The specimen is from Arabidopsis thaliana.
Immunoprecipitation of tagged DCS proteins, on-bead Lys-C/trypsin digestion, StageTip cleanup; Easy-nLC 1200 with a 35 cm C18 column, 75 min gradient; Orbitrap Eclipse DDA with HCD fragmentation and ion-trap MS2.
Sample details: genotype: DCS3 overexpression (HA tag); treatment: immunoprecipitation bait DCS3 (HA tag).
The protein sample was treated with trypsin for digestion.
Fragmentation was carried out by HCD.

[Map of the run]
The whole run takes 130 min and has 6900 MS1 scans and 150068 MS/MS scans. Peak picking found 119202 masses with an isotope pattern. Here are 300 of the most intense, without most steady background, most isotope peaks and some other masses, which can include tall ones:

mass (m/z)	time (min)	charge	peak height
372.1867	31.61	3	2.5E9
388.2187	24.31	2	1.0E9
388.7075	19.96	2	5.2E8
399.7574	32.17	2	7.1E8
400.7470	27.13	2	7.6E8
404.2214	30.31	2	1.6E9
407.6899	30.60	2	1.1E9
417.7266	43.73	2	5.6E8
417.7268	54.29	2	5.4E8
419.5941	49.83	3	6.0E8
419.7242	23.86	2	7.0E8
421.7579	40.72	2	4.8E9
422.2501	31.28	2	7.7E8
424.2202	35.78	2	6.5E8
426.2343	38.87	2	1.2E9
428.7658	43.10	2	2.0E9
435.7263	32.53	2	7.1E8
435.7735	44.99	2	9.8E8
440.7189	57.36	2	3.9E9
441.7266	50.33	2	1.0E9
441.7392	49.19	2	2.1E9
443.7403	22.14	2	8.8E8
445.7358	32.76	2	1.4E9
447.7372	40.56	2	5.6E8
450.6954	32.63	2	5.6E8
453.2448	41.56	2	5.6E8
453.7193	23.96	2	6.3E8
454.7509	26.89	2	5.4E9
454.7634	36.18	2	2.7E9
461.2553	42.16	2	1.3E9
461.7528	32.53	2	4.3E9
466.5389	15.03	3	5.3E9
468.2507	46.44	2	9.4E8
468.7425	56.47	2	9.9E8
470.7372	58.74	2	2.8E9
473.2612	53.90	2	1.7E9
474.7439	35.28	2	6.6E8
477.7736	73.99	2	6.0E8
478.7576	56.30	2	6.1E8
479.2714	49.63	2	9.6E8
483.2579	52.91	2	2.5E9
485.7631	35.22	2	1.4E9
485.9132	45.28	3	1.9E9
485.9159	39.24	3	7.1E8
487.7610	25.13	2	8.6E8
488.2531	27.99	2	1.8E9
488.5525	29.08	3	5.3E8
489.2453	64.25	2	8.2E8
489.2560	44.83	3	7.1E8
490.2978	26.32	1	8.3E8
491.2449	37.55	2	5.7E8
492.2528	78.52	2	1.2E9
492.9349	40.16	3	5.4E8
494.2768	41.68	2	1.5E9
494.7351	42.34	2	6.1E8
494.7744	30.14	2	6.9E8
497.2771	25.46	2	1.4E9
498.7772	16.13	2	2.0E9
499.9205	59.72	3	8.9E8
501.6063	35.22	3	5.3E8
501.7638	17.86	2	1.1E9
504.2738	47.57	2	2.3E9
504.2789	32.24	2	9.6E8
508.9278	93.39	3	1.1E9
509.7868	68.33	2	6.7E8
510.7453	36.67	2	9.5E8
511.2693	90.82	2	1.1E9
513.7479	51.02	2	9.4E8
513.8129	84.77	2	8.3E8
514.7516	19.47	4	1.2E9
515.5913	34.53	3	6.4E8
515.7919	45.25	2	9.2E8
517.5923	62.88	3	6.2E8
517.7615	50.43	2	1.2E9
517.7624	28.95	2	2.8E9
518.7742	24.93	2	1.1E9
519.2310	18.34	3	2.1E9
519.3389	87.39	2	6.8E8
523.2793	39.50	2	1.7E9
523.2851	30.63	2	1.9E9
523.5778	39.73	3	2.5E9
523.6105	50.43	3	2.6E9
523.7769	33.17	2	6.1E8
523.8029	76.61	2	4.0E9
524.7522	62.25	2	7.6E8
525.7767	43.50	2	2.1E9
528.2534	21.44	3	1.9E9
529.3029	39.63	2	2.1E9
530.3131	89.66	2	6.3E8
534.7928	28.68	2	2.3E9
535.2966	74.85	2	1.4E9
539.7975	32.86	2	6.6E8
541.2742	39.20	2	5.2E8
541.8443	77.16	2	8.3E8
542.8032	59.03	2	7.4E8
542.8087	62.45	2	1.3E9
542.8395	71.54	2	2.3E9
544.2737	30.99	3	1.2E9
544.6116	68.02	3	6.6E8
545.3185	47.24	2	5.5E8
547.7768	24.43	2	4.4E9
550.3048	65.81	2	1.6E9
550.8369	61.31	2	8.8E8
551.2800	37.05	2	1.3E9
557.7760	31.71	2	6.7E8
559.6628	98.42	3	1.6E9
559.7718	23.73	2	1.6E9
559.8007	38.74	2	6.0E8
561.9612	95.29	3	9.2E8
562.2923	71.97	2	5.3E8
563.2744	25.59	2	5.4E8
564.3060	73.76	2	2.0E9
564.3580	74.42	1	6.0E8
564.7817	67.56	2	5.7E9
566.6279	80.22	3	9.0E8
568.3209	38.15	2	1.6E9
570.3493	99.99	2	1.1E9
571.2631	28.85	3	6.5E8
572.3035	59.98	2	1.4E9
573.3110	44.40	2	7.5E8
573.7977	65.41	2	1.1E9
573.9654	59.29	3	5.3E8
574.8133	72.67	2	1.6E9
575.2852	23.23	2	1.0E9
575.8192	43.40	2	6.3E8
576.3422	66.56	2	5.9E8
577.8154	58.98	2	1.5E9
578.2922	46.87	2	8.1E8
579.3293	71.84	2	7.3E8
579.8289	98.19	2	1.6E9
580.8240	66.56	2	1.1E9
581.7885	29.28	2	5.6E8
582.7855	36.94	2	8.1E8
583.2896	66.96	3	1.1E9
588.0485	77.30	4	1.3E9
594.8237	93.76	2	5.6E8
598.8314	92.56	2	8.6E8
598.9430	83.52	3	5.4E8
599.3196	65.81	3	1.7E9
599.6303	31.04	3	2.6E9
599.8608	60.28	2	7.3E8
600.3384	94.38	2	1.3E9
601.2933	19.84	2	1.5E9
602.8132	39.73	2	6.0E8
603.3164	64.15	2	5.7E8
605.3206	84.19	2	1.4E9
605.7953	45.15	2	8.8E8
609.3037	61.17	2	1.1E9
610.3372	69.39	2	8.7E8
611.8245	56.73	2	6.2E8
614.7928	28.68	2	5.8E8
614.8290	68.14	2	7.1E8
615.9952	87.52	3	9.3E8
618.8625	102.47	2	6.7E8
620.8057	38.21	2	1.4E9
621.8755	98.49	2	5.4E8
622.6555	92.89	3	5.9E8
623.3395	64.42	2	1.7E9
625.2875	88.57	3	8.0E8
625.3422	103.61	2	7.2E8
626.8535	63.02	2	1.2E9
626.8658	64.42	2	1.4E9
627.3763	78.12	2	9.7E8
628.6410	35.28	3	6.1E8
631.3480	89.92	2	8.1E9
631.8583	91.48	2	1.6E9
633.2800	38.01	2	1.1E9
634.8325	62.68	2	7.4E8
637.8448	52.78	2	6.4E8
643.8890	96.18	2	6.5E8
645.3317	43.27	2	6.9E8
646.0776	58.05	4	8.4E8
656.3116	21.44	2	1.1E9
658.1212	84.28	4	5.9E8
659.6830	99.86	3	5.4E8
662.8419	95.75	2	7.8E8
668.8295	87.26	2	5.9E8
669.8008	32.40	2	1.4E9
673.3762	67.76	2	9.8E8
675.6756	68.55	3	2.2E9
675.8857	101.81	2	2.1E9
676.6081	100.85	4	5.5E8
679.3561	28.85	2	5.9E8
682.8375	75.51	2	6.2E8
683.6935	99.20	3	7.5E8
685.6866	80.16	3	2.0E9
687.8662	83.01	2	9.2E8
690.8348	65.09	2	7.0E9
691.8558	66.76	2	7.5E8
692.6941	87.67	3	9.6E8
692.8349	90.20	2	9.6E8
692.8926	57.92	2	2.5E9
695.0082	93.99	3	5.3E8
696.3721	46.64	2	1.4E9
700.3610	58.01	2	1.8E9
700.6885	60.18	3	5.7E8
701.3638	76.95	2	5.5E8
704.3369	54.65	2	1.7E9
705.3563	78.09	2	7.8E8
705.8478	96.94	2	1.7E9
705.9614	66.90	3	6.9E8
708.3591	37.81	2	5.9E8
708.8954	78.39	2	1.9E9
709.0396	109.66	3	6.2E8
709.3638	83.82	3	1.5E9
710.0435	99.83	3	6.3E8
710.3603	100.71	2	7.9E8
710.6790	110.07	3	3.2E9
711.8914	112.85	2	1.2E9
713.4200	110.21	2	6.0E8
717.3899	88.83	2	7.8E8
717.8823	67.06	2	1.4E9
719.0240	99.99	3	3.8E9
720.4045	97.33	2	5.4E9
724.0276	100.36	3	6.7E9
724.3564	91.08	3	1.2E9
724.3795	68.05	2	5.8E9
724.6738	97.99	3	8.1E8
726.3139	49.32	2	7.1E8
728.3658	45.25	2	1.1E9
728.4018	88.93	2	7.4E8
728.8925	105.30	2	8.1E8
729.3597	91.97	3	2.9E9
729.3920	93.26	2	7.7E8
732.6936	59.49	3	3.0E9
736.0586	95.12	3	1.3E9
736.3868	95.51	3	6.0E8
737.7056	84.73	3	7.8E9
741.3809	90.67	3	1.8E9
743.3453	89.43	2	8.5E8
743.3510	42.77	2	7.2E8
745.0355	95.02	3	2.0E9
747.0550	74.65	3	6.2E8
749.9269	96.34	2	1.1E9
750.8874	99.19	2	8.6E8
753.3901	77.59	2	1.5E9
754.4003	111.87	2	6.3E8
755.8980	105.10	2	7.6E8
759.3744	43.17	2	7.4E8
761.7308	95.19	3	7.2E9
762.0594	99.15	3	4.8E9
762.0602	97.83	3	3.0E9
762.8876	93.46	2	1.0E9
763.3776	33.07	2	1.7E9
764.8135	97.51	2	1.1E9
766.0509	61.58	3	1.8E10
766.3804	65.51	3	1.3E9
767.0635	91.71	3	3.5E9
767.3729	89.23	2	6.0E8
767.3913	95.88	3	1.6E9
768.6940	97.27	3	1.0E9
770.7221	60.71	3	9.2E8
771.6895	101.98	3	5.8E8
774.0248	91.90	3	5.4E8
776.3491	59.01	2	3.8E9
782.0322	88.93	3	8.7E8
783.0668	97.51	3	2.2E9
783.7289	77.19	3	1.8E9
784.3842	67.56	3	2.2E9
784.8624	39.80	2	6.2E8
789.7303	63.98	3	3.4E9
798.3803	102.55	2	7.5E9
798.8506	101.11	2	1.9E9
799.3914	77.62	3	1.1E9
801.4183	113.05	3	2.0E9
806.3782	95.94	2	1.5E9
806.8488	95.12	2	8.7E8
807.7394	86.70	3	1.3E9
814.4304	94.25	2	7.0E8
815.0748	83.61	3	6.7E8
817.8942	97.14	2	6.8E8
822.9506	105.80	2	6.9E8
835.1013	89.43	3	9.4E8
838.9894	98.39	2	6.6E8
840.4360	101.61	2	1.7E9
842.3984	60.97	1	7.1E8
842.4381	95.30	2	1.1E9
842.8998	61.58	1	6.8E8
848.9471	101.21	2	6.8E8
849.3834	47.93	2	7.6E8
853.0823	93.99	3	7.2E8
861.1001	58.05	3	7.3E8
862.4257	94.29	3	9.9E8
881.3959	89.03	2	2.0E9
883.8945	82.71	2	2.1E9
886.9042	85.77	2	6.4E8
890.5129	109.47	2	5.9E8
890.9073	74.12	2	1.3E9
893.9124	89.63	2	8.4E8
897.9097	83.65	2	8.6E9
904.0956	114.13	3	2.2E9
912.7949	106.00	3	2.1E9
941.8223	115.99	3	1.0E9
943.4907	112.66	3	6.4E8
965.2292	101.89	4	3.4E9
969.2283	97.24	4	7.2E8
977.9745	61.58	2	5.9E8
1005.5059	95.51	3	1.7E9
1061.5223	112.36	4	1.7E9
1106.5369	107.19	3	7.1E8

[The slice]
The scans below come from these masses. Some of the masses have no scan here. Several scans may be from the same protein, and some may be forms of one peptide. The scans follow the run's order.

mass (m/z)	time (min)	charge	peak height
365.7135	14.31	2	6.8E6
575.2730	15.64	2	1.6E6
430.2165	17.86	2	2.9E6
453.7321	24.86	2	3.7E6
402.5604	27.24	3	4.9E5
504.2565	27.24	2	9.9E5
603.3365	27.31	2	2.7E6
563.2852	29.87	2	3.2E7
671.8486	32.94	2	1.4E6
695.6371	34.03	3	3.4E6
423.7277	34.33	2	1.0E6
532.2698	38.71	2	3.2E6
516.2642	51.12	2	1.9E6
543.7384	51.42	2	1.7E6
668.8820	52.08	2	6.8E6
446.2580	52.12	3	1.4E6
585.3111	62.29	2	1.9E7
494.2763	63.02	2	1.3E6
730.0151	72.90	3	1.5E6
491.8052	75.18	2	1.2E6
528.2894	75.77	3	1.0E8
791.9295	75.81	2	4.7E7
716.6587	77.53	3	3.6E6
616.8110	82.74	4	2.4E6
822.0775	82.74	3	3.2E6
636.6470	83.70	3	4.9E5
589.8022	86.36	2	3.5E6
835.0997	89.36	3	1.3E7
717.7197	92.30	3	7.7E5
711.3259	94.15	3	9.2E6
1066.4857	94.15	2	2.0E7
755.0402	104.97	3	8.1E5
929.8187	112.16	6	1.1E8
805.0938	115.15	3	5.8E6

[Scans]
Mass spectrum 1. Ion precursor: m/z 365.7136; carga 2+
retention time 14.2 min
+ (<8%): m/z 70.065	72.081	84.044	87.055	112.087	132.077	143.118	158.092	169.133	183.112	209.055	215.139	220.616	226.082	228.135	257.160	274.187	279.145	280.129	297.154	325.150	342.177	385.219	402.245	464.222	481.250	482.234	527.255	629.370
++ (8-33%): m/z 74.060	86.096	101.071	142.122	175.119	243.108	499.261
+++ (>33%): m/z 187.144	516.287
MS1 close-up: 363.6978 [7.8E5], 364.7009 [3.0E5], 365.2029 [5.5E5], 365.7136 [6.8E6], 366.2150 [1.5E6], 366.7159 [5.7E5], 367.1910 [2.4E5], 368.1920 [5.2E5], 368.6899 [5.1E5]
Ranking:
#1 TIAGNVR, 0.55
Source protein: hypothetical protein (AT9943_LOCUS2194, A0A7G2DZG2), if the peptide is right
Annotation: 72.08 -> imm(V), 74.06 -> a1, 86.10 -> imm(L/I), 87.06 -> imm(N), 112.09 -> imm(R-NH3), 158.09 -> y1-NH3, 175.12 -> y1, 187.14 -> a2, 215.14 -> b2, 243.11 -> int AGN, 257.16 -> y2-NH3, 274.19 -> y2, 342.18 -> int AGNV, 499.26 -> y5-NH3, 516.29 -> y5, 629.37 -> y6

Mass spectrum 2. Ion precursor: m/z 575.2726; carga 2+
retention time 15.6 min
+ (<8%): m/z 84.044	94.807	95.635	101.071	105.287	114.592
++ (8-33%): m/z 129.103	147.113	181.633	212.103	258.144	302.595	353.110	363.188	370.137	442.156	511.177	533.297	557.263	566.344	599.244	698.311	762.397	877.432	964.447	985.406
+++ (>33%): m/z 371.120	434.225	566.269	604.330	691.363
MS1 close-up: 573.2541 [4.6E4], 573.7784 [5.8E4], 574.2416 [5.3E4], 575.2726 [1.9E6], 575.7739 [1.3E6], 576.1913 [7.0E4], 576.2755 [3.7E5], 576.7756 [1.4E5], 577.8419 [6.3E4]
Ranking:
#1 QGSDASAVATDK, 0.99
Source protein: NAD(P)H-quinone oxidoreductase subunit S, chloroplastic (ndhS, Q9T0A4)
Annotation: 84.04 -> imm(Q-NH3), 101.07 -> a1, 129.10 -> y1-H2O, 147.11 -> y1, 258.14 -> int SAV, 363.19 -> y3, 370.14 -> b4-H2O, 371.12 -> b4-NH3, 434.23 -> y4, 442.16 -> b5-NH3, 533.30 -> y5, 566.27 -> prec-H2O^2+, 599.24 -> b7-H2O, 604.33 -> y6, 691.36 -> y7, 698.31 -> b8-H2O, 762.40 -> y8, 877.43 -> y9, 964.45 -> y10, 985.41 -> b11-H2O

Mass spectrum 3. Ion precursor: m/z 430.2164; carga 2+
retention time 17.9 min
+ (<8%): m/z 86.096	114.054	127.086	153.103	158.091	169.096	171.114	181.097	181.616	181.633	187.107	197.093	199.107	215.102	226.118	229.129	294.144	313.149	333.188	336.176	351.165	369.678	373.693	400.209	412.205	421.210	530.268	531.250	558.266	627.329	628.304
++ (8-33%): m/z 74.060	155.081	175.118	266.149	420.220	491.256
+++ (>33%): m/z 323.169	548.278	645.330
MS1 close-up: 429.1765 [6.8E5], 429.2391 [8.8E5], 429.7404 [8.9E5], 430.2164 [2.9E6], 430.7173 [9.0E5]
Ranking:
#1 [+42.0106]-ATPGASSAR, 0.99
Source protein: 14-3-3-like protein GF14 chi (GRF1, P42643)
Annotation: 74.06 -> imm(T), 114.05 -> b1, 127.09 -> int PG-CO, 155.08 -> int PG, 158.09 -> y1-NH3, 171.11 -> int TP-CO, 175.12 -> y1, 181.10 -> int TP-H2O, 187.11 -> a2, 197.09 -> b2-H2O, 199.11 -> int TP, 215.10 -> b2, 226.12 -> int PGA, 229.13 -> y2-NH3, 294.14 -> b3-H2O, 313.15 -> int PGAS, 323.17 -> y7^2+, 333.19 -> y3, 351.17 -> b4-H2O, 373.69 -> y8^2+, 420.22 -> y4, 421.21 -> prec-H2O^2+, 491.26 -> y5, 530.27 -> y6-H2O, 531.25 -> y6-NH3, 548.28 -> y6, 628.30 -> y7-NH3, 645.33 -> y7

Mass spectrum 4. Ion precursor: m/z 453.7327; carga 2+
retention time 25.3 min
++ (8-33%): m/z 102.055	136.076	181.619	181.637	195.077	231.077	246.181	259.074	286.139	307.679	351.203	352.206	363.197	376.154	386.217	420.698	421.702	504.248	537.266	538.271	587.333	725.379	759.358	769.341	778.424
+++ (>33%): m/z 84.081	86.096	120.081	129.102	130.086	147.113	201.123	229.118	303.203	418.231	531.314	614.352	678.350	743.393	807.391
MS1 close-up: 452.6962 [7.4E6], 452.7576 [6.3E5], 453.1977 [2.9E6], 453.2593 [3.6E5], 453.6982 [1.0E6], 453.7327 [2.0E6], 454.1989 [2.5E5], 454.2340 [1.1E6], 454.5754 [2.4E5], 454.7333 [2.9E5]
Ranking:
#1 VEM[+15.9949]LDGVK, 0.99
Source protein: Large ribosomal subunit protein uL6x (RPL9D, Q9SZX9)
Annotation: 84.08 -> imm(K-NH3), 86.10 -> imm(L/I), 102.06 -> imm(E), 129.10 -> y1-H2O, 130.09 -> y1-NH3, 147.11 -> y1, 201.12 -> a2, 229.12 -> b2, 246.18 -> y2, 286.14 -> int LDG, 303.20 -> y3, 376.15 -> b3, 418.23 -> y4, 531.31 -> y5, 614.35 -> y6-CH4SO, 678.35 -> y6, 743.39 -> y7-CH4SO, 807.39 -> y7

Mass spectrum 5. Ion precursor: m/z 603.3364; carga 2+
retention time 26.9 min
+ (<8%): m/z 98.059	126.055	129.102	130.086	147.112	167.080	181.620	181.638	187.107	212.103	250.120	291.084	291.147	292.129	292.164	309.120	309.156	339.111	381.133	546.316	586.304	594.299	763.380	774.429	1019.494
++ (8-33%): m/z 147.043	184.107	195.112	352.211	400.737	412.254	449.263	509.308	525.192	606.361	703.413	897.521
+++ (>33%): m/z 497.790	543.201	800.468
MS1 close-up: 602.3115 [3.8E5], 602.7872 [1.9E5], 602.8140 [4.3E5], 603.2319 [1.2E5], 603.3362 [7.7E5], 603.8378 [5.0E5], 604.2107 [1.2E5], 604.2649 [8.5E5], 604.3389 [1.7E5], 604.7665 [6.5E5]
Ranking:
#1 NPPPPPPPPPAK, 0.99
Source protein: NAD(P)H-quinone oxidoreductase subunit S, chloroplastic (ndhS, Q9T0A4)
Annotation: 129.10 -> y1-H2O, 130.09 -> y1-NH3, 147.11 -> y1, 184.11 -> a2, 195.11 -> int PP, 212.10 -> b2, 291.15 -> b3-H2O, 292.13 -> b3-NH3, 292.16 -> int PPP, 309.16 -> b3, 352.21 -> y7^2+, 400.74 -> y8^2+, 412.25 -> y4, 449.26 -> y9^2+, 497.79 -> y10^2+, 509.31 -> y5, 546.32 -> y11^2+, 606.36 -> y6, 703.41 -> y7, 800.47 -> y8, 897.52 -> y9

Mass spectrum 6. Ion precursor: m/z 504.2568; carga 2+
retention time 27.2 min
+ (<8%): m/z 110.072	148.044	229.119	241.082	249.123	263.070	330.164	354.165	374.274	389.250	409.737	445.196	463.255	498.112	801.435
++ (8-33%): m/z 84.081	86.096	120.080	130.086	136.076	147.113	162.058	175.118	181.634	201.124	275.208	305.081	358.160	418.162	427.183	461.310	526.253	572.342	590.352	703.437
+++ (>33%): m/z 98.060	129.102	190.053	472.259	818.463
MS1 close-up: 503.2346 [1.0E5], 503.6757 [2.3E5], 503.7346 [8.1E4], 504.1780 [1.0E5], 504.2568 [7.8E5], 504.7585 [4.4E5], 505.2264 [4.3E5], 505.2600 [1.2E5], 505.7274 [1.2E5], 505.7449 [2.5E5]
Ranking:
#1 [+42.0106]-M[+15.9949]DLESVKK, 0.99
Source protein: hypothetical protein (At1g04290, A0A178W7W7)
Annotation: 84.08 -> imm(K-NH3), 86.10 -> imm(L/I), 129.10 -> y1-H2O, 130.09 -> y1-NH3, 147.11 -> y1, 162.06 -> a1, 190.05 -> b1, 201.12 -> int DL-CO, 229.12 -> int DL, 241.08 -> b2-CH4SO, 275.21 -> y2, 305.08 -> b2, 330.16 -> int LES, 354.17 -> b3-CH4SO, 358.16 -> int DLE, 374.27 -> y3, 409.74 -> y7^2+, 418.16 -> b3, 445.20 -> int DLES, 461.31 -> y4, 472.26 -> prec-CH4SO^2+, 572.34 -> y5-H2O, 590.35 -> y5, 703.44 -> y6, 801.44 -> y7-NH3, 818.46 -> y7

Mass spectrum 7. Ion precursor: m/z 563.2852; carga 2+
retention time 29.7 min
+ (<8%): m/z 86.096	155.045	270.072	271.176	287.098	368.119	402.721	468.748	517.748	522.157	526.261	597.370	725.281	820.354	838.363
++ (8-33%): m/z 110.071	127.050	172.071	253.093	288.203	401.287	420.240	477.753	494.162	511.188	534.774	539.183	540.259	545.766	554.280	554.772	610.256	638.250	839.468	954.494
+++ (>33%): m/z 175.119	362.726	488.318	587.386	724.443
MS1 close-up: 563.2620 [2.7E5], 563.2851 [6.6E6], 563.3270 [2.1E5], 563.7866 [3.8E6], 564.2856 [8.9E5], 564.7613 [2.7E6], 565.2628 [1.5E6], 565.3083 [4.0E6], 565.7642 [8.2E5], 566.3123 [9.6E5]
Ranking:
#1 GNDDHVSLIR, 0.99
Source protein: 14-3-3-like protein GF14 chi (GRF1, P42643)
Annotation: 86.10 -> imm(L/I), 110.07 -> imm(H), 155.05 -> b2-NH3, 172.07 -> b2, 175.12 -> y1, 253.09 -> int DH, 270.07 -> b3-NH3, 271.18 -> y2-NH3, 287.10 -> b3, 288.20 -> y2, 362.73 -> y6^2+, 368.12 -> int DDH, 401.29 -> y3, 420.24 -> y7^2+, 468.75 -> y8-H2O^2+, 477.75 -> y8^2+, 488.32 -> y4, 511.19 -> a5, 522.16 -> b5-NH3, 526.26 -> y9-NH3^2+, 534.77 -> y9^2+, 539.18 -> b5, 554.28 -> prec-H2O^2+, 554.77 -> prec-NH3^2+, 587.39 -> y5, 610.26 -> a6, 638.25 -> b6, 724.44 -> y6, 725.28 -> b7, 820.35 -> b8-H2O, 838.36 -> b8, 839.47 -> y7, 954.49 -> y8

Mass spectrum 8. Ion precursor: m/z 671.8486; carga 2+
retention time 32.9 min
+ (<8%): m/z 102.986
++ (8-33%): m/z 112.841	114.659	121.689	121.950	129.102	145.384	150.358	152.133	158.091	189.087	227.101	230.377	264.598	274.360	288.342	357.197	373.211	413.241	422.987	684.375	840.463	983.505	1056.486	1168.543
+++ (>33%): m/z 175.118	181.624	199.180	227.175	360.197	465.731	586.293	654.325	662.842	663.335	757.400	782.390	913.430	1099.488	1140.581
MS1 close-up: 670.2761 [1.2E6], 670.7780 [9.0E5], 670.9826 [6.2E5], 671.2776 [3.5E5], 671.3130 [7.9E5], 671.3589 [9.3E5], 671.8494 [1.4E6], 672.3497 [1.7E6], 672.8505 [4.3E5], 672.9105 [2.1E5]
Ranking:
#1 LLGEMGRPENAR, 0.90
Source protein: protein SLOW GREEN 1, chloroplastic (SG1, Q9LS48)
Annotation: 158.09 -> y1-NH3, 175.12 -> y1, 199.18 -> a2, 227.10 -> int PE, 227.18 -> b2, 360.20 -> y3, 413.24 -> b4, 465.73 -> y8^2+, 586.29 -> y5, 662.84 -> prec-H2O^2+, 663.34 -> prec-NH3^2+, 757.40 -> b7, 782.39 -> y7-NH3, 913.43 -> y8-NH3, 1099.49 -> y10-NH3

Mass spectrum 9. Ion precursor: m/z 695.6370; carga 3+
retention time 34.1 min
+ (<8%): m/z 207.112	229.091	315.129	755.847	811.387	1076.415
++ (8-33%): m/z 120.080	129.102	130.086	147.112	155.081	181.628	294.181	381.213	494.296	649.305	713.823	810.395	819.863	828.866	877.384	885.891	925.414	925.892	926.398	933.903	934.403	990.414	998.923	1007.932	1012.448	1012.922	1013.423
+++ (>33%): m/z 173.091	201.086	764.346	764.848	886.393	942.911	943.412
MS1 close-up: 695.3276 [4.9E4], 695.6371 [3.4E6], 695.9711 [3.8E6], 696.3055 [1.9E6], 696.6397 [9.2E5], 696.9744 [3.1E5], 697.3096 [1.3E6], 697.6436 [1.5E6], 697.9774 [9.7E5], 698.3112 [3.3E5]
Ranking:
#1 AENNETERESDDSNLSFK, 0.99
Source protein: NAD(P)H-quinone oxidoreductase subunit S, chloroplastic (ndhS, Q9T0A4)
Annotation: 120.08 -> imm(F), 129.10 -> y1-H2O, 130.09 -> y1-NH3, 147.11 -> y1, 173.09 -> a2, 201.09 -> b2, 229.09 -> int NN, 294.18 -> y2, 315.13 -> b3, 381.21 -> y3, 494.30 -> y4, 649.31 -> y11^2+, 713.82 -> y12^2+, 764.35 -> y13^2+, 764.85 -> y13^2+ iso1, 810.40 -> y7, 819.86 -> y14-H2O^2+, 828.87 -> y14^2+, 877.38 -> y15-NH3^2+, 885.89 -> y15^2+, 886.39 -> y15^2+ iso1, 925.41 -> y8, 926.40 -> b8-H2O, 933.90 -> y16-H2O^2+, 934.40 -> y16-NH3^2+, 942.91 -> y16^2+, 943.41 -> y16^2+ iso1, 998.92 -> y17-NH3^2+, 1012.45 -> y9

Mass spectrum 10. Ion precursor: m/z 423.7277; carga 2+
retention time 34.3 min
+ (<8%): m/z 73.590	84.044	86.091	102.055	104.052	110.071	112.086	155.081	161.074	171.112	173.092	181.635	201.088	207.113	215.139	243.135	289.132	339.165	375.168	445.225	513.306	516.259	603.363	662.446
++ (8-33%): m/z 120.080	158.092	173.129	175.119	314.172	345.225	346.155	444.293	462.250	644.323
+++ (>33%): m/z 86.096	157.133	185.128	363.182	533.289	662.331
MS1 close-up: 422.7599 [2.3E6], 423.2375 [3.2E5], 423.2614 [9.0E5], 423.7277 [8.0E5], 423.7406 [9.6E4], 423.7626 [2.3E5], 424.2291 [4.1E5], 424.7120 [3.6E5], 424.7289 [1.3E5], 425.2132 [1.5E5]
Ranking:
#1 ALEAVGMR, 0.90
Source protein: ABC transporter I family member 10 (ABCI10, Q8H1R4)
Annotation: 84.04 -> imm(E-H2O), 86.10 -> imm(L/I), 102.06 -> imm(E), 104.05 -> imm(M), 112.09 -> imm(R-NH3), 157.13 -> a2, 158.09 -> y1-NH3, 171.11 -> int AV, 173.09 -> int EA-CO, 175.12 -> y1, 185.13 -> b2, 201.09 -> int EA, 215.14 -> int LE-CO, 243.14 -> int LE, 289.13 -> y2-NH3, 314.17 -> b3, 346.16 -> y3-NH3, 363.18 -> y3, 445.23 -> y4-NH3, 462.25 -> y4, 516.26 -> y5-NH3, 533.29 -> y5, 644.32 -> y6-H2O, 662.33 -> y6

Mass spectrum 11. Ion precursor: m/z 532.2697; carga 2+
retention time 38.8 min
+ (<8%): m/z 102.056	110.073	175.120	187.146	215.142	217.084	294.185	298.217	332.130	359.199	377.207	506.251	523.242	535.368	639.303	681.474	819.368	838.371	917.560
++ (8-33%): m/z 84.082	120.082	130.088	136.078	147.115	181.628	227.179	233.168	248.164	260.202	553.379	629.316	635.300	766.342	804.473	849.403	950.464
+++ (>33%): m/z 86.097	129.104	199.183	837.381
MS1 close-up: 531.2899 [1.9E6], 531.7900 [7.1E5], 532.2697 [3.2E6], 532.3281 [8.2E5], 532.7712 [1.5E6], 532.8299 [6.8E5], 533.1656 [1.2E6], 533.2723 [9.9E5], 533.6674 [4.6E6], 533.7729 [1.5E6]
Ranking:
#1 LLAMEEETK, 0.99
Source protein: Filament-like plant protein 6 (FPP6, Q9C698) (or a close relative)
Annotation: 84.08 -> imm(K-NH3), 86.10 -> imm(L/I), 102.06 -> imm(E), 129.10 -> y1-H2O, 130.09 -> y1-NH3, 147.12 -> y1, 199.18 -> a2, 227.18 -> b2, 248.16 -> y2, 298.22 -> b3, 332.13 -> int AME, 359.20 -> y3-H2O, 377.21 -> y3, 506.25 -> y4, 635.30 -> y5, 766.34 -> y6, 819.37 -> y7-H2O, 837.38 -> y7, 950.46 -> y8

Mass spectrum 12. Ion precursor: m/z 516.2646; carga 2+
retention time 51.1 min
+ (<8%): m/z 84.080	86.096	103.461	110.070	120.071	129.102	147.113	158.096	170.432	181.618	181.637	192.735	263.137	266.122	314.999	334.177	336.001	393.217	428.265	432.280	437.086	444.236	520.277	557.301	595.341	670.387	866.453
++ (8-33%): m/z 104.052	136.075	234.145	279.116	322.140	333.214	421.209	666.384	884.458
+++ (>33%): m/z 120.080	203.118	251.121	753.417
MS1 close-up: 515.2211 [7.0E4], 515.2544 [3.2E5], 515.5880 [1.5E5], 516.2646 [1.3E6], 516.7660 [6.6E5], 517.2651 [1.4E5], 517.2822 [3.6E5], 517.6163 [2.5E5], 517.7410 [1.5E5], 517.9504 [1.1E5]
Ranking:
#1 FMSAYVVSK, 0.99
Source protein: (+)-neomenthol dehydrogenase (SDR1, Q9M2E2)
Annotation: 84.08 -> imm(K-NH3), 104.05 -> imm(M), 120.08 -> imm(F), 129.10 -> y1-H2O, 136.08 -> imm(Y), 147.11 -> y1, 234.15 -> y2, 251.12 -> a2, 263.14 -> int YV, 279.12 -> b2, 322.14 -> int SAY, 333.21 -> y3, 334.18 -> int AYV, 421.21 -> int SAYV, 432.28 -> y4, 595.34 -> y5, 666.38 -> y6, 753.42 -> y7, 866.45 -> y8-H2O, 884.46 -> y8

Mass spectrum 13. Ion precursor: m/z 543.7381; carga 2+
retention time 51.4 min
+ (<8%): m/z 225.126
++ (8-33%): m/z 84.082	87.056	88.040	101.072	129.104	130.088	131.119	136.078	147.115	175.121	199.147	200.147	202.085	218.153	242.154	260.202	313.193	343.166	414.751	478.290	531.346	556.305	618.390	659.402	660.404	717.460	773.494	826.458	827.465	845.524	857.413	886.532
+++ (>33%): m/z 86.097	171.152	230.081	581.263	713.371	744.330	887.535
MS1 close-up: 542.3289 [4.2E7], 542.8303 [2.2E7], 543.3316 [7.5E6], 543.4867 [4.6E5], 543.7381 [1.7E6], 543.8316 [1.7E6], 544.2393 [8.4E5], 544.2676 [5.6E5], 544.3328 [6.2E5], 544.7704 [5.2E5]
Ranking:
#1 NDLYGSMMR, 0.99
Source protein: Cellulose synthase-like protein E1 (CSLE1, Q8VZK9)
Annotation: 86.10 -> imm(L/I), 87.06 -> a1, 88.04 -> imm(D), 136.08 -> imm(Y), 175.12 -> y1, 202.09 -> a2, 230.08 -> b2, 343.17 -> b3, 581.26 -> y5, 744.33 -> y6, 857.41 -> y7

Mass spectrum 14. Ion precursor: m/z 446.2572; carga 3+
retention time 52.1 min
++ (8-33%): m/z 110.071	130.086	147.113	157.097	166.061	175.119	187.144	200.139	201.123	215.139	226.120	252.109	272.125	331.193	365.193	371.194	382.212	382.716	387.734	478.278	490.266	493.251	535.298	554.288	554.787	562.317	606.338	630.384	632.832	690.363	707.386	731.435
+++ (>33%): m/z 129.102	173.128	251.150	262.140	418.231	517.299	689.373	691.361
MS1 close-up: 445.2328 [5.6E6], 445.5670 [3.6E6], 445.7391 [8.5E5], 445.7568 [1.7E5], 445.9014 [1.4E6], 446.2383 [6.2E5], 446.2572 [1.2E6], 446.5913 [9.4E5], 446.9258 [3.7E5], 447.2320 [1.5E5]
Ranking:
#1 IHNIGATLVGVDK, 0.99
Source protein: Probable NADH dehydrogenase [ubiquinone] 1 alpha subcomplex subunit 12 (At3g03100, Q9M9M9)
Annotation: 110.07 -> imm(H), 129.10 -> y1-H2O, 130.09 -> y1-NH3, 147.11 -> y1, 157.10 -> int VG, 187.14 -> int TL-CO, 215.14 -> int TL, 251.15 -> b2, 252.11 -> int HN, 262.14 -> y2, 272.13 -> int GVD, 365.19 -> b3, 371.19 -> int VGVD, 418.23 -> y4, 478.28 -> b4, 517.30 -> y5, 535.30 -> b5, 606.34 -> b6, 630.38 -> y6, 689.37 -> b7-H2O, 690.36 -> b7-NH3, 707.39 -> b7, 731.44 -> y7

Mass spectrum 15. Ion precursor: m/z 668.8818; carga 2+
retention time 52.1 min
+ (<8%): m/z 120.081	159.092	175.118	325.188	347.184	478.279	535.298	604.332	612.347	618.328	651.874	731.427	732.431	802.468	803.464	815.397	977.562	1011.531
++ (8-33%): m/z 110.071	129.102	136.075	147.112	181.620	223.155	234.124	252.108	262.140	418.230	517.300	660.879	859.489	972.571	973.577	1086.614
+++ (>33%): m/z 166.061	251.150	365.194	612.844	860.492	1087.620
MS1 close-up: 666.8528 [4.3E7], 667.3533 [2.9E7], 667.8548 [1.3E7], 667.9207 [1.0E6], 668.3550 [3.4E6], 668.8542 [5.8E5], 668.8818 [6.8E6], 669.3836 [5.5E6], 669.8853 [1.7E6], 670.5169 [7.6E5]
Same neutral mass as scan 14, at another charge and at about the same time. Shared peaks include that scan's b3, b4, b5, y1, y2, y4, y5 and y7.
Ranking:
#1 IHNIGATLVGVDK, 0.99
Source protein: Probable NADH dehydrogenase [ubiquinone] 1 alpha subcomplex subunit 12 (At3g03100, Q9M9M9)
Annotation: 110.07 -> imm(H), 129.10 -> y1-H2O, 147.11 -> y1, 223.16 -> a2, 251.15 -> b2, 252.11 -> int HN, 262.14 -> y2, 347.18 -> b3-H2O, 365.19 -> b3, 418.23 -> y4, 478.28 -> b4, 517.30 -> y5, 535.30 -> b5, 612.35 -> y12^2+, 731.43 -> y7, 802.47 -> y8, 859.49 -> y9, 972.57 -> y10, 1086.61 -> y11

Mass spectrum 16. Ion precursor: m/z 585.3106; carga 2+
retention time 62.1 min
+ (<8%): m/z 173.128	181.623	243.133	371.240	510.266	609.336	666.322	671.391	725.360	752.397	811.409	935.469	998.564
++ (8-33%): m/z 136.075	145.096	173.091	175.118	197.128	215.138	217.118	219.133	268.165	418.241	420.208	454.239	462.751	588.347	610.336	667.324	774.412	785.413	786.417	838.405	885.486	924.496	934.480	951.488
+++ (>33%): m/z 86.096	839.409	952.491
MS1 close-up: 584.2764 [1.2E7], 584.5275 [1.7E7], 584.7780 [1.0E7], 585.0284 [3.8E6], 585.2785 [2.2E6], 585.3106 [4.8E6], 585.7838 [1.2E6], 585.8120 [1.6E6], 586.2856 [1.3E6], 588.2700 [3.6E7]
Ranking:
#1 TALSHVDNLIS, 0.99
Source protein: Large ribosomal subunit protein uL6z/uL6y (RPL9B, P49209)
Annotation: 86.10 -> imm(L/I), 145.10 -> a2, 173.09 -> b2, 219.13 -> y2, 268.17 -> b3-H2O, 510.27 -> b5, 609.34 -> b6, 838.41 -> b8, 951.49 -> b9

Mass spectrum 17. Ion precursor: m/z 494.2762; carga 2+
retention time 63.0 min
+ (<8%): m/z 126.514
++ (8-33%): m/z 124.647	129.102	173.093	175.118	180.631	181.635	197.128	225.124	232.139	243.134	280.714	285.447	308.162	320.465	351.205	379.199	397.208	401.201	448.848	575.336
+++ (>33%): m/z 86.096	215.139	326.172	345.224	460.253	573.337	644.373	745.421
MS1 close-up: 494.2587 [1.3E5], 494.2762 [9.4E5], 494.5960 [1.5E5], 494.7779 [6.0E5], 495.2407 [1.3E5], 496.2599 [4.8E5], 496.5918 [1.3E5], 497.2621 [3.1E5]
Ranking:
#1 ELTALDLGR, 0.99
Source protein: Protein kinase superfamily protein (At5g22050, Q67YR4)
Annotation: 86.10 -> imm(L/I), 173.09 -> int TA, 175.12 -> y1, 215.14 -> a2, 225.12 -> b2-H2O, 232.14 -> y2, 243.13 -> b2, 326.17 -> b3-H2O, 345.22 -> y3, 397.21 -> b4-H2O, 401.20 -> int TALD, 460.25 -> y4, 573.34 -> y5, 644.37 -> y6, 745.42 -> y7

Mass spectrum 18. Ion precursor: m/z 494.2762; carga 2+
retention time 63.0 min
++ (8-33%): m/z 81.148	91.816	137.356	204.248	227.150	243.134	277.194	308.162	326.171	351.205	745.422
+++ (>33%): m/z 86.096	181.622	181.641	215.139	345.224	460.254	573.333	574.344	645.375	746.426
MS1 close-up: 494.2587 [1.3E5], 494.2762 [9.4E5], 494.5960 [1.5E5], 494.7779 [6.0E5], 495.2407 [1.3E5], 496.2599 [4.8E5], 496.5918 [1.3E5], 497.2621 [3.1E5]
Same precursor as scan 17 and at about the same time. Recurring here: that scan's b2, y3, y4, y5 and y7.
Ranking:
#1 ELTALDLGR, 0.99
Source protein: Protein kinase superfamily protein (At5g22050, Q67YR4)
Annotation: 86.10 -> imm(L/I), 215.14 -> a2, 243.13 -> b2, 326.17 -> b3-H2O, 345.22 -> y3, 460.25 -> y4, 573.33 -> y5, 745.42 -> y7

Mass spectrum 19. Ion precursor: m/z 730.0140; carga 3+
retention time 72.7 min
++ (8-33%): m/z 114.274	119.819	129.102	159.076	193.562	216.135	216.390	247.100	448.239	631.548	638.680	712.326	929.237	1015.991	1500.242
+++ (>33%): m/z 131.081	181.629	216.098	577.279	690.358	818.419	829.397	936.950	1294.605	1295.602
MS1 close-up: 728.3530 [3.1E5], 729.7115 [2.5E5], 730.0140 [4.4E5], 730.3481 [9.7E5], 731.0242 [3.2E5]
Ranking:
#1 SAGTSQFSKPTYDQLEAMAR, 0.90
Source protein: hypothetical protein (AT9943_LOCUS2194, A0A7G2DZG2)
Annotation: 131.08 -> a2, 159.08 -> b2, 216.10 -> b3, 216.14 -> int SK, 448.24 -> y4, 577.28 -> y5, 690.36 -> y6, 818.42 -> y7, 1294.61 -> y11, 1295.60 -> y11 iso1

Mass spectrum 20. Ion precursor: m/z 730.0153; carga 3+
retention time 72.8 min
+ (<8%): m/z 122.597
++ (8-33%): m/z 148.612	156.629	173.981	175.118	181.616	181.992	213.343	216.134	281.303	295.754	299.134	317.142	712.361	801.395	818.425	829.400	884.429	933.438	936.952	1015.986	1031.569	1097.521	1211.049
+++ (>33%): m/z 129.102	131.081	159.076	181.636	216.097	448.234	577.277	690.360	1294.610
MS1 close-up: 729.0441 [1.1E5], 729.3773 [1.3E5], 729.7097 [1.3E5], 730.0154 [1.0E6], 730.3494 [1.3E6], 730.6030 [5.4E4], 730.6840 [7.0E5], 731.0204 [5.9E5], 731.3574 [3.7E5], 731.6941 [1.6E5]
The same precursor as scan 19 and at about the same time. Recurring here: scan 19's b2, b3, y4, y5, y6, y7 and y11.
Ranking:
#1 SAGTSQFSKPTYDQLEAMAR, 0.99
Source protein: hypothetical protein (AT9943_LOCUS2194, A0A7G2DZG2)
Annotation: 131.08 -> a2, 159.08 -> b2, 175.12 -> y1, 216.10 -> b3, 216.13 -> int SK, 299.13 -> b4-H2O, 317.14 -> b4, 448.23 -> y4, 577.28 -> y5, 690.36 -> y6, 801.40 -> y7-NH3, 818.43 -> y7, 884.43 -> y15-NH3^2+, 933.44 -> y8, 1294.61 -> y11

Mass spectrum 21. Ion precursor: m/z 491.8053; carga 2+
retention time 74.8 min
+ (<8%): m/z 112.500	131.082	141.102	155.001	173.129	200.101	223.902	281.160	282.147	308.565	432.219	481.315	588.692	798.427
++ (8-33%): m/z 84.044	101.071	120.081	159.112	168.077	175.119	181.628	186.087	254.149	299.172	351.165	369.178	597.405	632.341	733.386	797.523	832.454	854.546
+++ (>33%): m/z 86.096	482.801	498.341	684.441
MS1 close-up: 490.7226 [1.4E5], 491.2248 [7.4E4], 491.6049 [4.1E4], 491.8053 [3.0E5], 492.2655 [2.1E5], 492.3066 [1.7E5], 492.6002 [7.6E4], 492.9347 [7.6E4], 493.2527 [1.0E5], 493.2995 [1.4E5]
Ranking:
#1 QGISVPILR, 0.99
Source protein: ABC transporter I family member 10 (ABCI10, Q8H1R4)
Annotation: 84.04 -> imm(Q-NH3), 86.10 -> imm(L/I), 101.07 -> a1, 168.08 -> b2-H2O, 175.12 -> y1, 186.09 -> b2, 281.16 -> b3-H2O, 282.15 -> b3-NH3, 299.17 -> b3, 369.18 -> b4-NH3, 481.32 -> y4-NH3, 482.80 -> prec-H2O^2+, 498.34 -> y4, 597.41 -> y5, 684.44 -> y6, 797.52 -> y7, 854.55 -> y8

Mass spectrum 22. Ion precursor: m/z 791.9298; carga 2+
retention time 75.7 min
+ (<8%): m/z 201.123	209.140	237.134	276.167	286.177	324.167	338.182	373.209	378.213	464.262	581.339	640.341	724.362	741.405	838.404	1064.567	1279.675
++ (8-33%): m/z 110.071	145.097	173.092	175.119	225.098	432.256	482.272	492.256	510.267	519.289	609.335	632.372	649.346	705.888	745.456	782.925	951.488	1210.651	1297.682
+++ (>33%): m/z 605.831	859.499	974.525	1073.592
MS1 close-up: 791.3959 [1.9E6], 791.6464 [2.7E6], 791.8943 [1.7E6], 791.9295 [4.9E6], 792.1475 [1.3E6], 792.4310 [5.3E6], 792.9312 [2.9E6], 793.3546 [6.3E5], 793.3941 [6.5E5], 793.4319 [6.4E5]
Against scan 16, this peptide measures about 413.24 Da heavier. Shared peaks include that scan's b2, b5, b6, b8 and b9. Shifted by that mass: scan 16's y2 to 632.37 (y6 here).
Ranking:
#1 TALSHVDNLISGVTR, 0.99
Source protein: Large ribosomal subunit protein uL6z/uL6y (RPL9B, P49209)
Annotation: 110.07 -> imm(H), 145.10 -> a2, 173.09 -> b2, 175.12 -> y1, 201.12 -> int LS, 209.14 -> int HV-CO, 225.10 -> int SH, 237.13 -> int HV, 276.17 -> y2, 286.18 -> b3, 324.17 -> int SHV, 338.18 -> int LSH, 373.21 -> b4, 432.26 -> y4, 482.27 -> a5, 492.26 -> b5-H2O, 510.27 -> b5, 519.29 -> y5, 581.34 -> a6, 605.83 -> y11^2+, 609.34 -> b6, 632.37 -> y6, 640.34 -> y12-H2O^2+, 649.35 -> y12^2+, 705.89 -> y13^2+, 724.36 -> b7, 741.41 -> y14^2+, 745.46 -> y7, 782.93 -> prec-H2O^2+, 838.40 -> b8, 859.50 -> y8, 951.49 -> b9, 974.53 -> y9, 1064.57 -> b10, 1073.59 -> y10, 1210.65 -> y11, 1279.68 -> y12-H2O, 1297.68 -> y12

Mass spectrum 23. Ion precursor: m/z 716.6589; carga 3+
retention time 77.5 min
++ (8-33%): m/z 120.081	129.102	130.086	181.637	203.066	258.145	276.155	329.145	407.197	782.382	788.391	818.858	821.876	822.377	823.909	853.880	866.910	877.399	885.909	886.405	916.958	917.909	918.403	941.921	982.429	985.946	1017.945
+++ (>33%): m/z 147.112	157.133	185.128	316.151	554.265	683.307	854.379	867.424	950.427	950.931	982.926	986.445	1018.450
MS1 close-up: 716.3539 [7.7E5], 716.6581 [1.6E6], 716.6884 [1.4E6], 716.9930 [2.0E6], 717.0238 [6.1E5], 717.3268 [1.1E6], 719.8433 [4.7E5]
Ranking:
#1 LAEQAERYEEM[+15.9949]VEFMEK, 0.99
Source protein: 14-3-3-like protein GF14 chi (GRF1, P42643) (or a close relative)
Annotation: 120.08 -> imm(F), 129.10 -> y1-H2O, 130.09 -> y1-NH3, 147.11 -> y1, 157.13 -> a2, 185.13 -> b2, 258.15 -> y2-H2O, 276.16 -> y2, 329.15 -> int AEQ, 407.20 -> y3, 554.27 -> y4, 683.31 -> y5, 782.38 -> y6, 821.88 -> y13-CH4SO^2+, 822.38 -> y13-CH4SO^2+ iso1, 853.88 -> y13^2+, 854.38 -> y13^2+ iso1, 885.91 -> y14-CH4SO^2+, 886.41 -> y14-CH4SO^2+ iso1, 917.91 -> y14^2+, 918.40 -> y14^2+ iso1, 950.43 -> y15-CH4SO^2+, 950.93 -> y15-CH4SO^2+ iso1, 982.43 -> y15^2+, 982.93 -> y15^2+ iso1, 985.95 -> y16-CH4SO^2+, 986.45 -> y16-CH4SO^2+ iso1, 1017.95 -> y16^2+, 1018.45 -> y16^2+ iso1

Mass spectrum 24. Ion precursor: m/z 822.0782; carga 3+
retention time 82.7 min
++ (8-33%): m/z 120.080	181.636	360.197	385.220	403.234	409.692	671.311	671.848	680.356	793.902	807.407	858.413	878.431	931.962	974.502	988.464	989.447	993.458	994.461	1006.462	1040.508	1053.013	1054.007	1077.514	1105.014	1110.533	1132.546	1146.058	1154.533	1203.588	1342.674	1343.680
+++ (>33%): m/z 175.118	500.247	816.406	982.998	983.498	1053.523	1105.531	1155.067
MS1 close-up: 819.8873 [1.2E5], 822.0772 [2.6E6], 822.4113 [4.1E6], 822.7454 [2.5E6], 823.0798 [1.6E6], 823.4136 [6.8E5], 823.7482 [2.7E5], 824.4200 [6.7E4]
Ranking:
#1 RVEDGNFSTVPLRDEFLENAR, 0.99
Source protein: Eukaryotic translation initiation factor 3 subunit E (TIF3E1, Q9C5Z3)
Annotation: 120.08 -> b2-NH3^2+, 175.12 -> y1, 360.20 -> y3, 385.22 -> b3, 409.69 -> b7^2+, 500.25 -> b4, 671.31 -> b6, 671.85 -> y11-NH3^2+, 680.36 -> y11^2+, 793.90 -> b14^2+, 816.41 -> prec-NH3^3+, 858.41 -> b15^2+, 878.43 -> y7, 931.96 -> b16^2+, 983.00 -> y17^2+, 983.50 -> y17^2+ iso1, 988.46 -> b9-H2O, 989.45 -> b9-NH3, 993.46 -> y8, 994.46 -> y8 iso1, 1006.46 -> b9, 1040.51 -> y18^2+, 1053.01 -> b18^2+, 1105.01 -> y19^2+, 1105.53 -> b10, 1132.55 -> y9-NH3, 1146.06 -> y20-NH3^2+, 1342.67 -> y11-NH3, 1343.68 -> y11-NH3 iso1

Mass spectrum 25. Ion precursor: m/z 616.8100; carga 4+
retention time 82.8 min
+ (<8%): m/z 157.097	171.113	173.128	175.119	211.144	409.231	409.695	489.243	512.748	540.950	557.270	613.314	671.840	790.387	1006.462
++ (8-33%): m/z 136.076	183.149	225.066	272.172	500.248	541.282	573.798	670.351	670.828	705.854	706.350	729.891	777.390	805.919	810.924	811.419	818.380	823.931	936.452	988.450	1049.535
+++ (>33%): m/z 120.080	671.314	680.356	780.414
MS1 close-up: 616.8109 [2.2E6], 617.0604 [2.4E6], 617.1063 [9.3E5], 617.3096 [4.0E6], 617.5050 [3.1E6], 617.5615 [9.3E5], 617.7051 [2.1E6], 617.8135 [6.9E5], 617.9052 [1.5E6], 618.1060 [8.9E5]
Same neutral mass as scan 24, at another charge and at about the same time. Recurring here: scan 24's b4, b6, b7^2+, b9, y1 and y11^2+.
Ranking:
#1 RVEDGNFSTVPLRDEFLENAR, 0.90
Source protein: Eukaryotic translation initiation factor 3 subunit E (TIF3E1, Q9C5Z3)
Annotation: 120.08 -> b2-NH3^2+, 175.12 -> y1, 183.15 -> int PL-CO, 211.14 -> int PL, 409.70 -> b7^2+, 489.24 -> y4, 500.25 -> b4, 557.27 -> b5, 671.31 -> b6, 671.84 -> y11-NH3^2+, 680.36 -> y11^2+, 729.89 -> y12^2+, 780.41 -> y13^2+, 790.39 -> a7, 818.38 -> b7, 823.93 -> y14^2+, 988.45 -> b9-H2O, 1006.46 -> b9

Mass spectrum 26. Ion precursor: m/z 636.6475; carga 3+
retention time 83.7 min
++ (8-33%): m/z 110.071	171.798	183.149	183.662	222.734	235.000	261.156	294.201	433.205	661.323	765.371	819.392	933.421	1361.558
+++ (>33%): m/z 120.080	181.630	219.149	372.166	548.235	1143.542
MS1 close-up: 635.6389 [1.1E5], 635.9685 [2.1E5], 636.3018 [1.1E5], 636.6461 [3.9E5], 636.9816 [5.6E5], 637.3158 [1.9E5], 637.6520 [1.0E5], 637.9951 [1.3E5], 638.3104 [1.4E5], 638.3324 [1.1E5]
Ranking:
#1 FVYAHFPINASIDGN[+0.9840]NK, 0.85
#2 FVYAHFPINASIDGNN[+0.9840]K, 0.05
Source protein: Large ribosomal subunit protein uL6x (RPL9D, Q9SZX9)
Annotation under the best match: 110.07 -> imm(H), 120.08 -> imm(F), 219.15 -> a2, 261.16 -> y2, 372.17 -> int YAH, 433.21 -> y4, 548.24 -> y5, 661.32 -> y6, 765.37 -> b6, 819.39 -> y8, 933.42 -> y9, 1143.54 -> y11

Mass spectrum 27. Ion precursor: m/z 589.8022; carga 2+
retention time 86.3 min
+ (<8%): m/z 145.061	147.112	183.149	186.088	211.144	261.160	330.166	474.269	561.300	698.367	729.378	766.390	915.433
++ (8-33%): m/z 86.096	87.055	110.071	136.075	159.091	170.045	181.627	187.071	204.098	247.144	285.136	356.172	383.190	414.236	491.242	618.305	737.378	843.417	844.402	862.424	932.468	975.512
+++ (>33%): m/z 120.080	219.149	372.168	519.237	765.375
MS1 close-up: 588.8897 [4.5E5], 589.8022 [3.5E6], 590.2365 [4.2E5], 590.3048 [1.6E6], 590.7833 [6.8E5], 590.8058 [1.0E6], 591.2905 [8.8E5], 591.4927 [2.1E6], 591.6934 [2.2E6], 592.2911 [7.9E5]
Ranking:
#1 FVYAHFPINA, 0.99
Source protein: Large ribosomal subunit protein uL6z/uL6y (RPL9B, P49209) (or a close relative)
Annotation: 86.10 -> imm(L/I), 87.06 -> imm(N), 110.07 -> imm(H), 120.08 -> imm(F), 136.08 -> imm(Y), 183.15 -> int PI-CO, 186.09 -> y2-H2O, 187.07 -> y2-NH3, 204.10 -> y2, 211.14 -> int PI, 219.15 -> a2, 247.14 -> b2, 285.14 -> int HF, 356.17 -> int AHF, 372.17 -> int YAH, 383.19 -> b6^2+, 414.24 -> y4, 519.24 -> int YAHF, 561.30 -> y5, 618.31 -> b5, 698.37 -> y6, 737.38 -> a6, 765.38 -> b6, 844.40 -> b7-H2O, 862.42 -> b7, 915.43 -> y8-NH3, 932.47 -> y8, 975.51 -> b8

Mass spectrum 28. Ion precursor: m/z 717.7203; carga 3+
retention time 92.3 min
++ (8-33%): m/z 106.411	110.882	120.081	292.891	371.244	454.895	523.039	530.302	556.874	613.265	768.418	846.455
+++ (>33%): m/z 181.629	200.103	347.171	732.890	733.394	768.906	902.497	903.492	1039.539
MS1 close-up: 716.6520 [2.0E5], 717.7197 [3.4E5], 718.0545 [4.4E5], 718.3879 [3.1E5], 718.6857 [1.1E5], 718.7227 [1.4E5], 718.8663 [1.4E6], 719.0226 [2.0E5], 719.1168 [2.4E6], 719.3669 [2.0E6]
Ranking:
#1 QAFLGVAPTNLHQMLVQQR, 0.90
Source protein: Cellulose synthase-like protein E1 (CSLE1, Q8VZK9)
Annotation: 120.08 -> imm(F), 200.10 -> b2, 347.17 -> b3, 530.30 -> y4, 732.89 -> y12^2+, 733.39 -> y12^2+ iso1, 768.42 -> y13^2+, 846.46 -> y15^2+, 902.50 -> y7, 1039.54 -> y8

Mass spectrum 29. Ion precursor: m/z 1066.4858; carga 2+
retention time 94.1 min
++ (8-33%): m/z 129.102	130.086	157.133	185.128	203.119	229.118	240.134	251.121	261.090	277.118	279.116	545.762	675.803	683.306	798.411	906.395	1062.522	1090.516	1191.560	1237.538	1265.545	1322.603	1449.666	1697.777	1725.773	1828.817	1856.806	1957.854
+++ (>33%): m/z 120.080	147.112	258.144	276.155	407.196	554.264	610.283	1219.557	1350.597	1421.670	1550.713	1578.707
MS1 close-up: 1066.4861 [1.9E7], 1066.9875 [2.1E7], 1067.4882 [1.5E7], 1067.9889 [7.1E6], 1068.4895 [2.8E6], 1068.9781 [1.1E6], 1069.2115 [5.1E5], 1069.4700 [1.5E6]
Against scan 23, this peptide measures about 16.00 Da lighter. Recurring here: that scan's b2, y1, y2, y3, y4 and y5.
Ranking:
#1 LAEQAERYEEMVEFMEK, 0.99
Source protein: 14-3-3-like protein GF14 chi (GRF1, P42643) (or a close relative)
Annotation: 120.08 -> imm(F), 129.10 -> y1-H2O, 130.09 -> y1-NH3, 147.11 -> y1, 157.13 -> a2, 185.13 -> b2, 229.12 -> int VE, 251.12 -> int FM-CO, 258.14 -> y2-H2O, 261.09 -> int EM, 276.16 -> y2, 277.12 -> int EF, 279.12 -> int FM, 407.20 -> y3, 545.76 -> b9^2+, 554.26 -> y4, 610.28 -> b10^2+, 675.80 -> b11^2+, 683.31 -> y5, 798.41 -> b7, 1062.52 -> a9, 1090.52 -> b9, 1191.56 -> a10, 1219.56 -> b10, 1322.60 -> a11, 1350.60 -> b11, 1421.67 -> a12, 1449.67 -> b12, 1550.71 -> a13, 1578.71 -> b13, 1697.78 -> a14, 1725.77 -> b14, 1828.82 -> a15, 1856.81 -> b15

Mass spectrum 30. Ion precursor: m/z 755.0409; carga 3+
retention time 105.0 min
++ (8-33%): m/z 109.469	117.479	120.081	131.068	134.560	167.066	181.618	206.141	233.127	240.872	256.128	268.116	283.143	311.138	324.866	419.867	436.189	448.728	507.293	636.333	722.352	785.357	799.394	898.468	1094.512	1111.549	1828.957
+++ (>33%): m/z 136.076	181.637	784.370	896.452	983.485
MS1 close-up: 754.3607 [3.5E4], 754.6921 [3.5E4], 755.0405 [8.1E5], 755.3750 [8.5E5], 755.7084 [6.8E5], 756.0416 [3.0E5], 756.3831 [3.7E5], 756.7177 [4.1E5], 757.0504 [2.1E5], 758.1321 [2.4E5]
Ranking:
#1 YFNVM[+15.9949]ILGPTQSPYEGGVFK, 0.90
Source protein: Ubiquitin-conjugating enzyme E2 36 (UBC36, Q9FZ48) (or a close relative)
Annotation: 120.08 -> imm(F), 136.08 -> imm(Y), 256.13 -> int GPT, 283.14 -> a2, 311.14 -> b2, 448.73 -> y8^2+, 507.29 -> y5, 636.33 -> y6, 784.37 -> b6, 799.39 -> y7, 896.45 -> y8, 983.49 -> y9, 1094.51 -> y10-NH3, 1111.55 -> y10

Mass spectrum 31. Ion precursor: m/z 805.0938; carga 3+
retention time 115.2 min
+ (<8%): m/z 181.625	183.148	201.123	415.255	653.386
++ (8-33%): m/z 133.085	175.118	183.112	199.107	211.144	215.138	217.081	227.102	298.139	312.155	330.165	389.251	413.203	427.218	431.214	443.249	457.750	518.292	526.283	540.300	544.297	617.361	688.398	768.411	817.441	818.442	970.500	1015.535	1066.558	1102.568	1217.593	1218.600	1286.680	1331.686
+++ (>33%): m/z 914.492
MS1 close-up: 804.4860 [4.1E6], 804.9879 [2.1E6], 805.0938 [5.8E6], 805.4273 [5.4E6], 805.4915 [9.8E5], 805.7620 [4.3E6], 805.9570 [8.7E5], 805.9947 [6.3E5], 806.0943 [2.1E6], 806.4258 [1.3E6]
Ranking:
#1 LSEITPLSELLDSTPEAVETLR, 0.99
Source protein: protein SLOW GREEN 1, chloroplastic (SG1, Q9LS48)
Annotation: 175.12 -> y1, 183.11 -> b2-H2O, 183.15 -> int PL-CO, 199.11 -> int TP, 201.12 -> b2, 211.14 -> int PL, 215.14 -> int IT, 217.08 -> int SE, 227.10 -> int PE, 298.14 -> int PEA, 312.16 -> b3-H2O, 330.17 -> b3, 389.25 -> y3, 415.26 -> a4, 427.22 -> int PLSE, 431.21 -> int SEIT, 443.25 -> b4, 457.75 -> y8^2+, 518.29 -> y4, 526.28 -> b5-H2O, 540.30 -> int PLSEL, 544.30 -> b5, 617.36 -> y5, 653.39 -> int PLSELL, 688.40 -> y6, 817.44 -> y7, 914.49 -> y8, 970.50 -> b9, 1015.54 -> y9, 1102.57 -> y10, 1217.59 -> y11, 1218.60 -> y11 iso1

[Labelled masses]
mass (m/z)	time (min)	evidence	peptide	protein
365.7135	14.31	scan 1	TIAGNVR (uncertain)	hypothetical protein (A0A7G2DZG2), if the peptide is right
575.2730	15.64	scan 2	QGSDASAVATDK	ndhS
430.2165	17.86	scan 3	[+42.0106]-ATPGASSAR	GRF1
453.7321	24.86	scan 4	VEM[+15.9949]LDGVK	RPL9D
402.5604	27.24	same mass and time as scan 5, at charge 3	NPPPPPPPPPAK	ndhS
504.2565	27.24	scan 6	[+42.0106]-M[+15.9949]DLESVKK	hypothetical protein (A0A178W7W7)
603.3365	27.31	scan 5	NPPPPPPPPPAK	ndhS
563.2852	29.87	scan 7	GNDDHVSLIR	GRF1
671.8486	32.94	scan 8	LLGEMGRPENAR	SG1
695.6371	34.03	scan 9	AENNETERESDDSNLSFK	ndhS
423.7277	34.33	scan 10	ALEAVGMR	ABCI10
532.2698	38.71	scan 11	LLAMEEETK	FPP6 (or a close relative)
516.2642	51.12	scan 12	FMSAYVVSK	SDR1
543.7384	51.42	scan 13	NDLYGSMMR	CSLE1
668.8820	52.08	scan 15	IHNIGATLVGVDK	At3g03100
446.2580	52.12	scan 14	IHNIGATLVGVDK	At3g03100
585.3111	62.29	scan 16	TALSHVDNLIS	RPL9B
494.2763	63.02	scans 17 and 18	ELTALDLGR	Protein kinase superfamily protein (Q67YR4)
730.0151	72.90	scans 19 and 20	SAGTSQFSKPTYDQLEAMAR	hypothetical protein (A0A7G2DZG2)
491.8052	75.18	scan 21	QGISVPILR	ABCI10
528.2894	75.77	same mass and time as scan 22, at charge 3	TALSHVDNLISGVTR	RPL9B
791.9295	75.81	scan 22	TALSHVDNLISGVTR	RPL9B
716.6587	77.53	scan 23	LAEQAERYEEM[+15.9949]VEFMEK	GRF1 (or a close relative)
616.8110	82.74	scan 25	RVEDGNFSTVPLRDEFLENAR	TIF3E1
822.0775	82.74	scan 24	RVEDGNFSTVPLRDEFLENAR	TIF3E1
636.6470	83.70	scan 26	FVYAHFPINASIDGN[+0.9840]NK (site uncertain)	RPL9D
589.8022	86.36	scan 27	FVYAHFPINA	RPL9B (or a close relative)
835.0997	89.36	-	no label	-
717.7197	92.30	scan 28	QAFLGVAPTNLHQMLVQQR	CSLE1
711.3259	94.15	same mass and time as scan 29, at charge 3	LAEQAERYEEMVEFMEK	GRF1 (or a close relative)
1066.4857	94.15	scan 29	LAEQAERYEEMVEFMEK	GRF1 (or a close relative)
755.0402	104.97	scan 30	YFNVM[+15.9949]ILGPTQSPYEGGVFK	UBC36 (or a close relative)
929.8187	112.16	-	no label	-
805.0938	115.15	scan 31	LSEITPLSELLDSTPEAVETLR	SG1

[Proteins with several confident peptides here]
- Scans 2, 5 and 9: 3 peptides of NAD(P)H-quinone oxidoreductase subunit S, chloroplastic (ndhS, Q9T0A4). These scans cover residues 88-105 and 136-159 of its 250 residues.
- Scans 3, 7, 23 and 29: 3 peptides of 14-3-3-like protein GF14 chi (GRF1, P42643). These scans cover residues 2-10, 19-35 and 82-91 of its 267 residues. 1 of the peptides could also come from a close relative.
- Scans 4 and 26: 2 peptides of Large ribosomal subunit protein uL6x (RPL9D, Q9SZX9). These scans cover residues 97-113 and 129-136 of its 194 residues.
- Scans 8 and 31: 2 peptides of protein SLOW GREEN 1, chloroplastic (SG1, Q9LS48). These scans cover residues 101-122 and 161-172 of its 316 residues.
- Scans 10 and 21: 2 peptides of ABC transporter I family member 10 (ABCI10, Q8H1R4). These scans cover residues 53-61 and 149-156 of its 271 residues.
- Scans 13 and 28: 2 peptides of Cellulose synthase-like protein E1 (CSLE1, Q8VZK9). These scans cover residues 351-359 and 465-483 of its 729 residues.
- Scans 16, 22 and 27: 3 peptides of Large ribosomal subunit protein uL6z/uL6y (RPL9B, P49209). These scans cover residues 75-89 and 97-106 of its 194 residues. 1 of the peptides could also come from a close relative.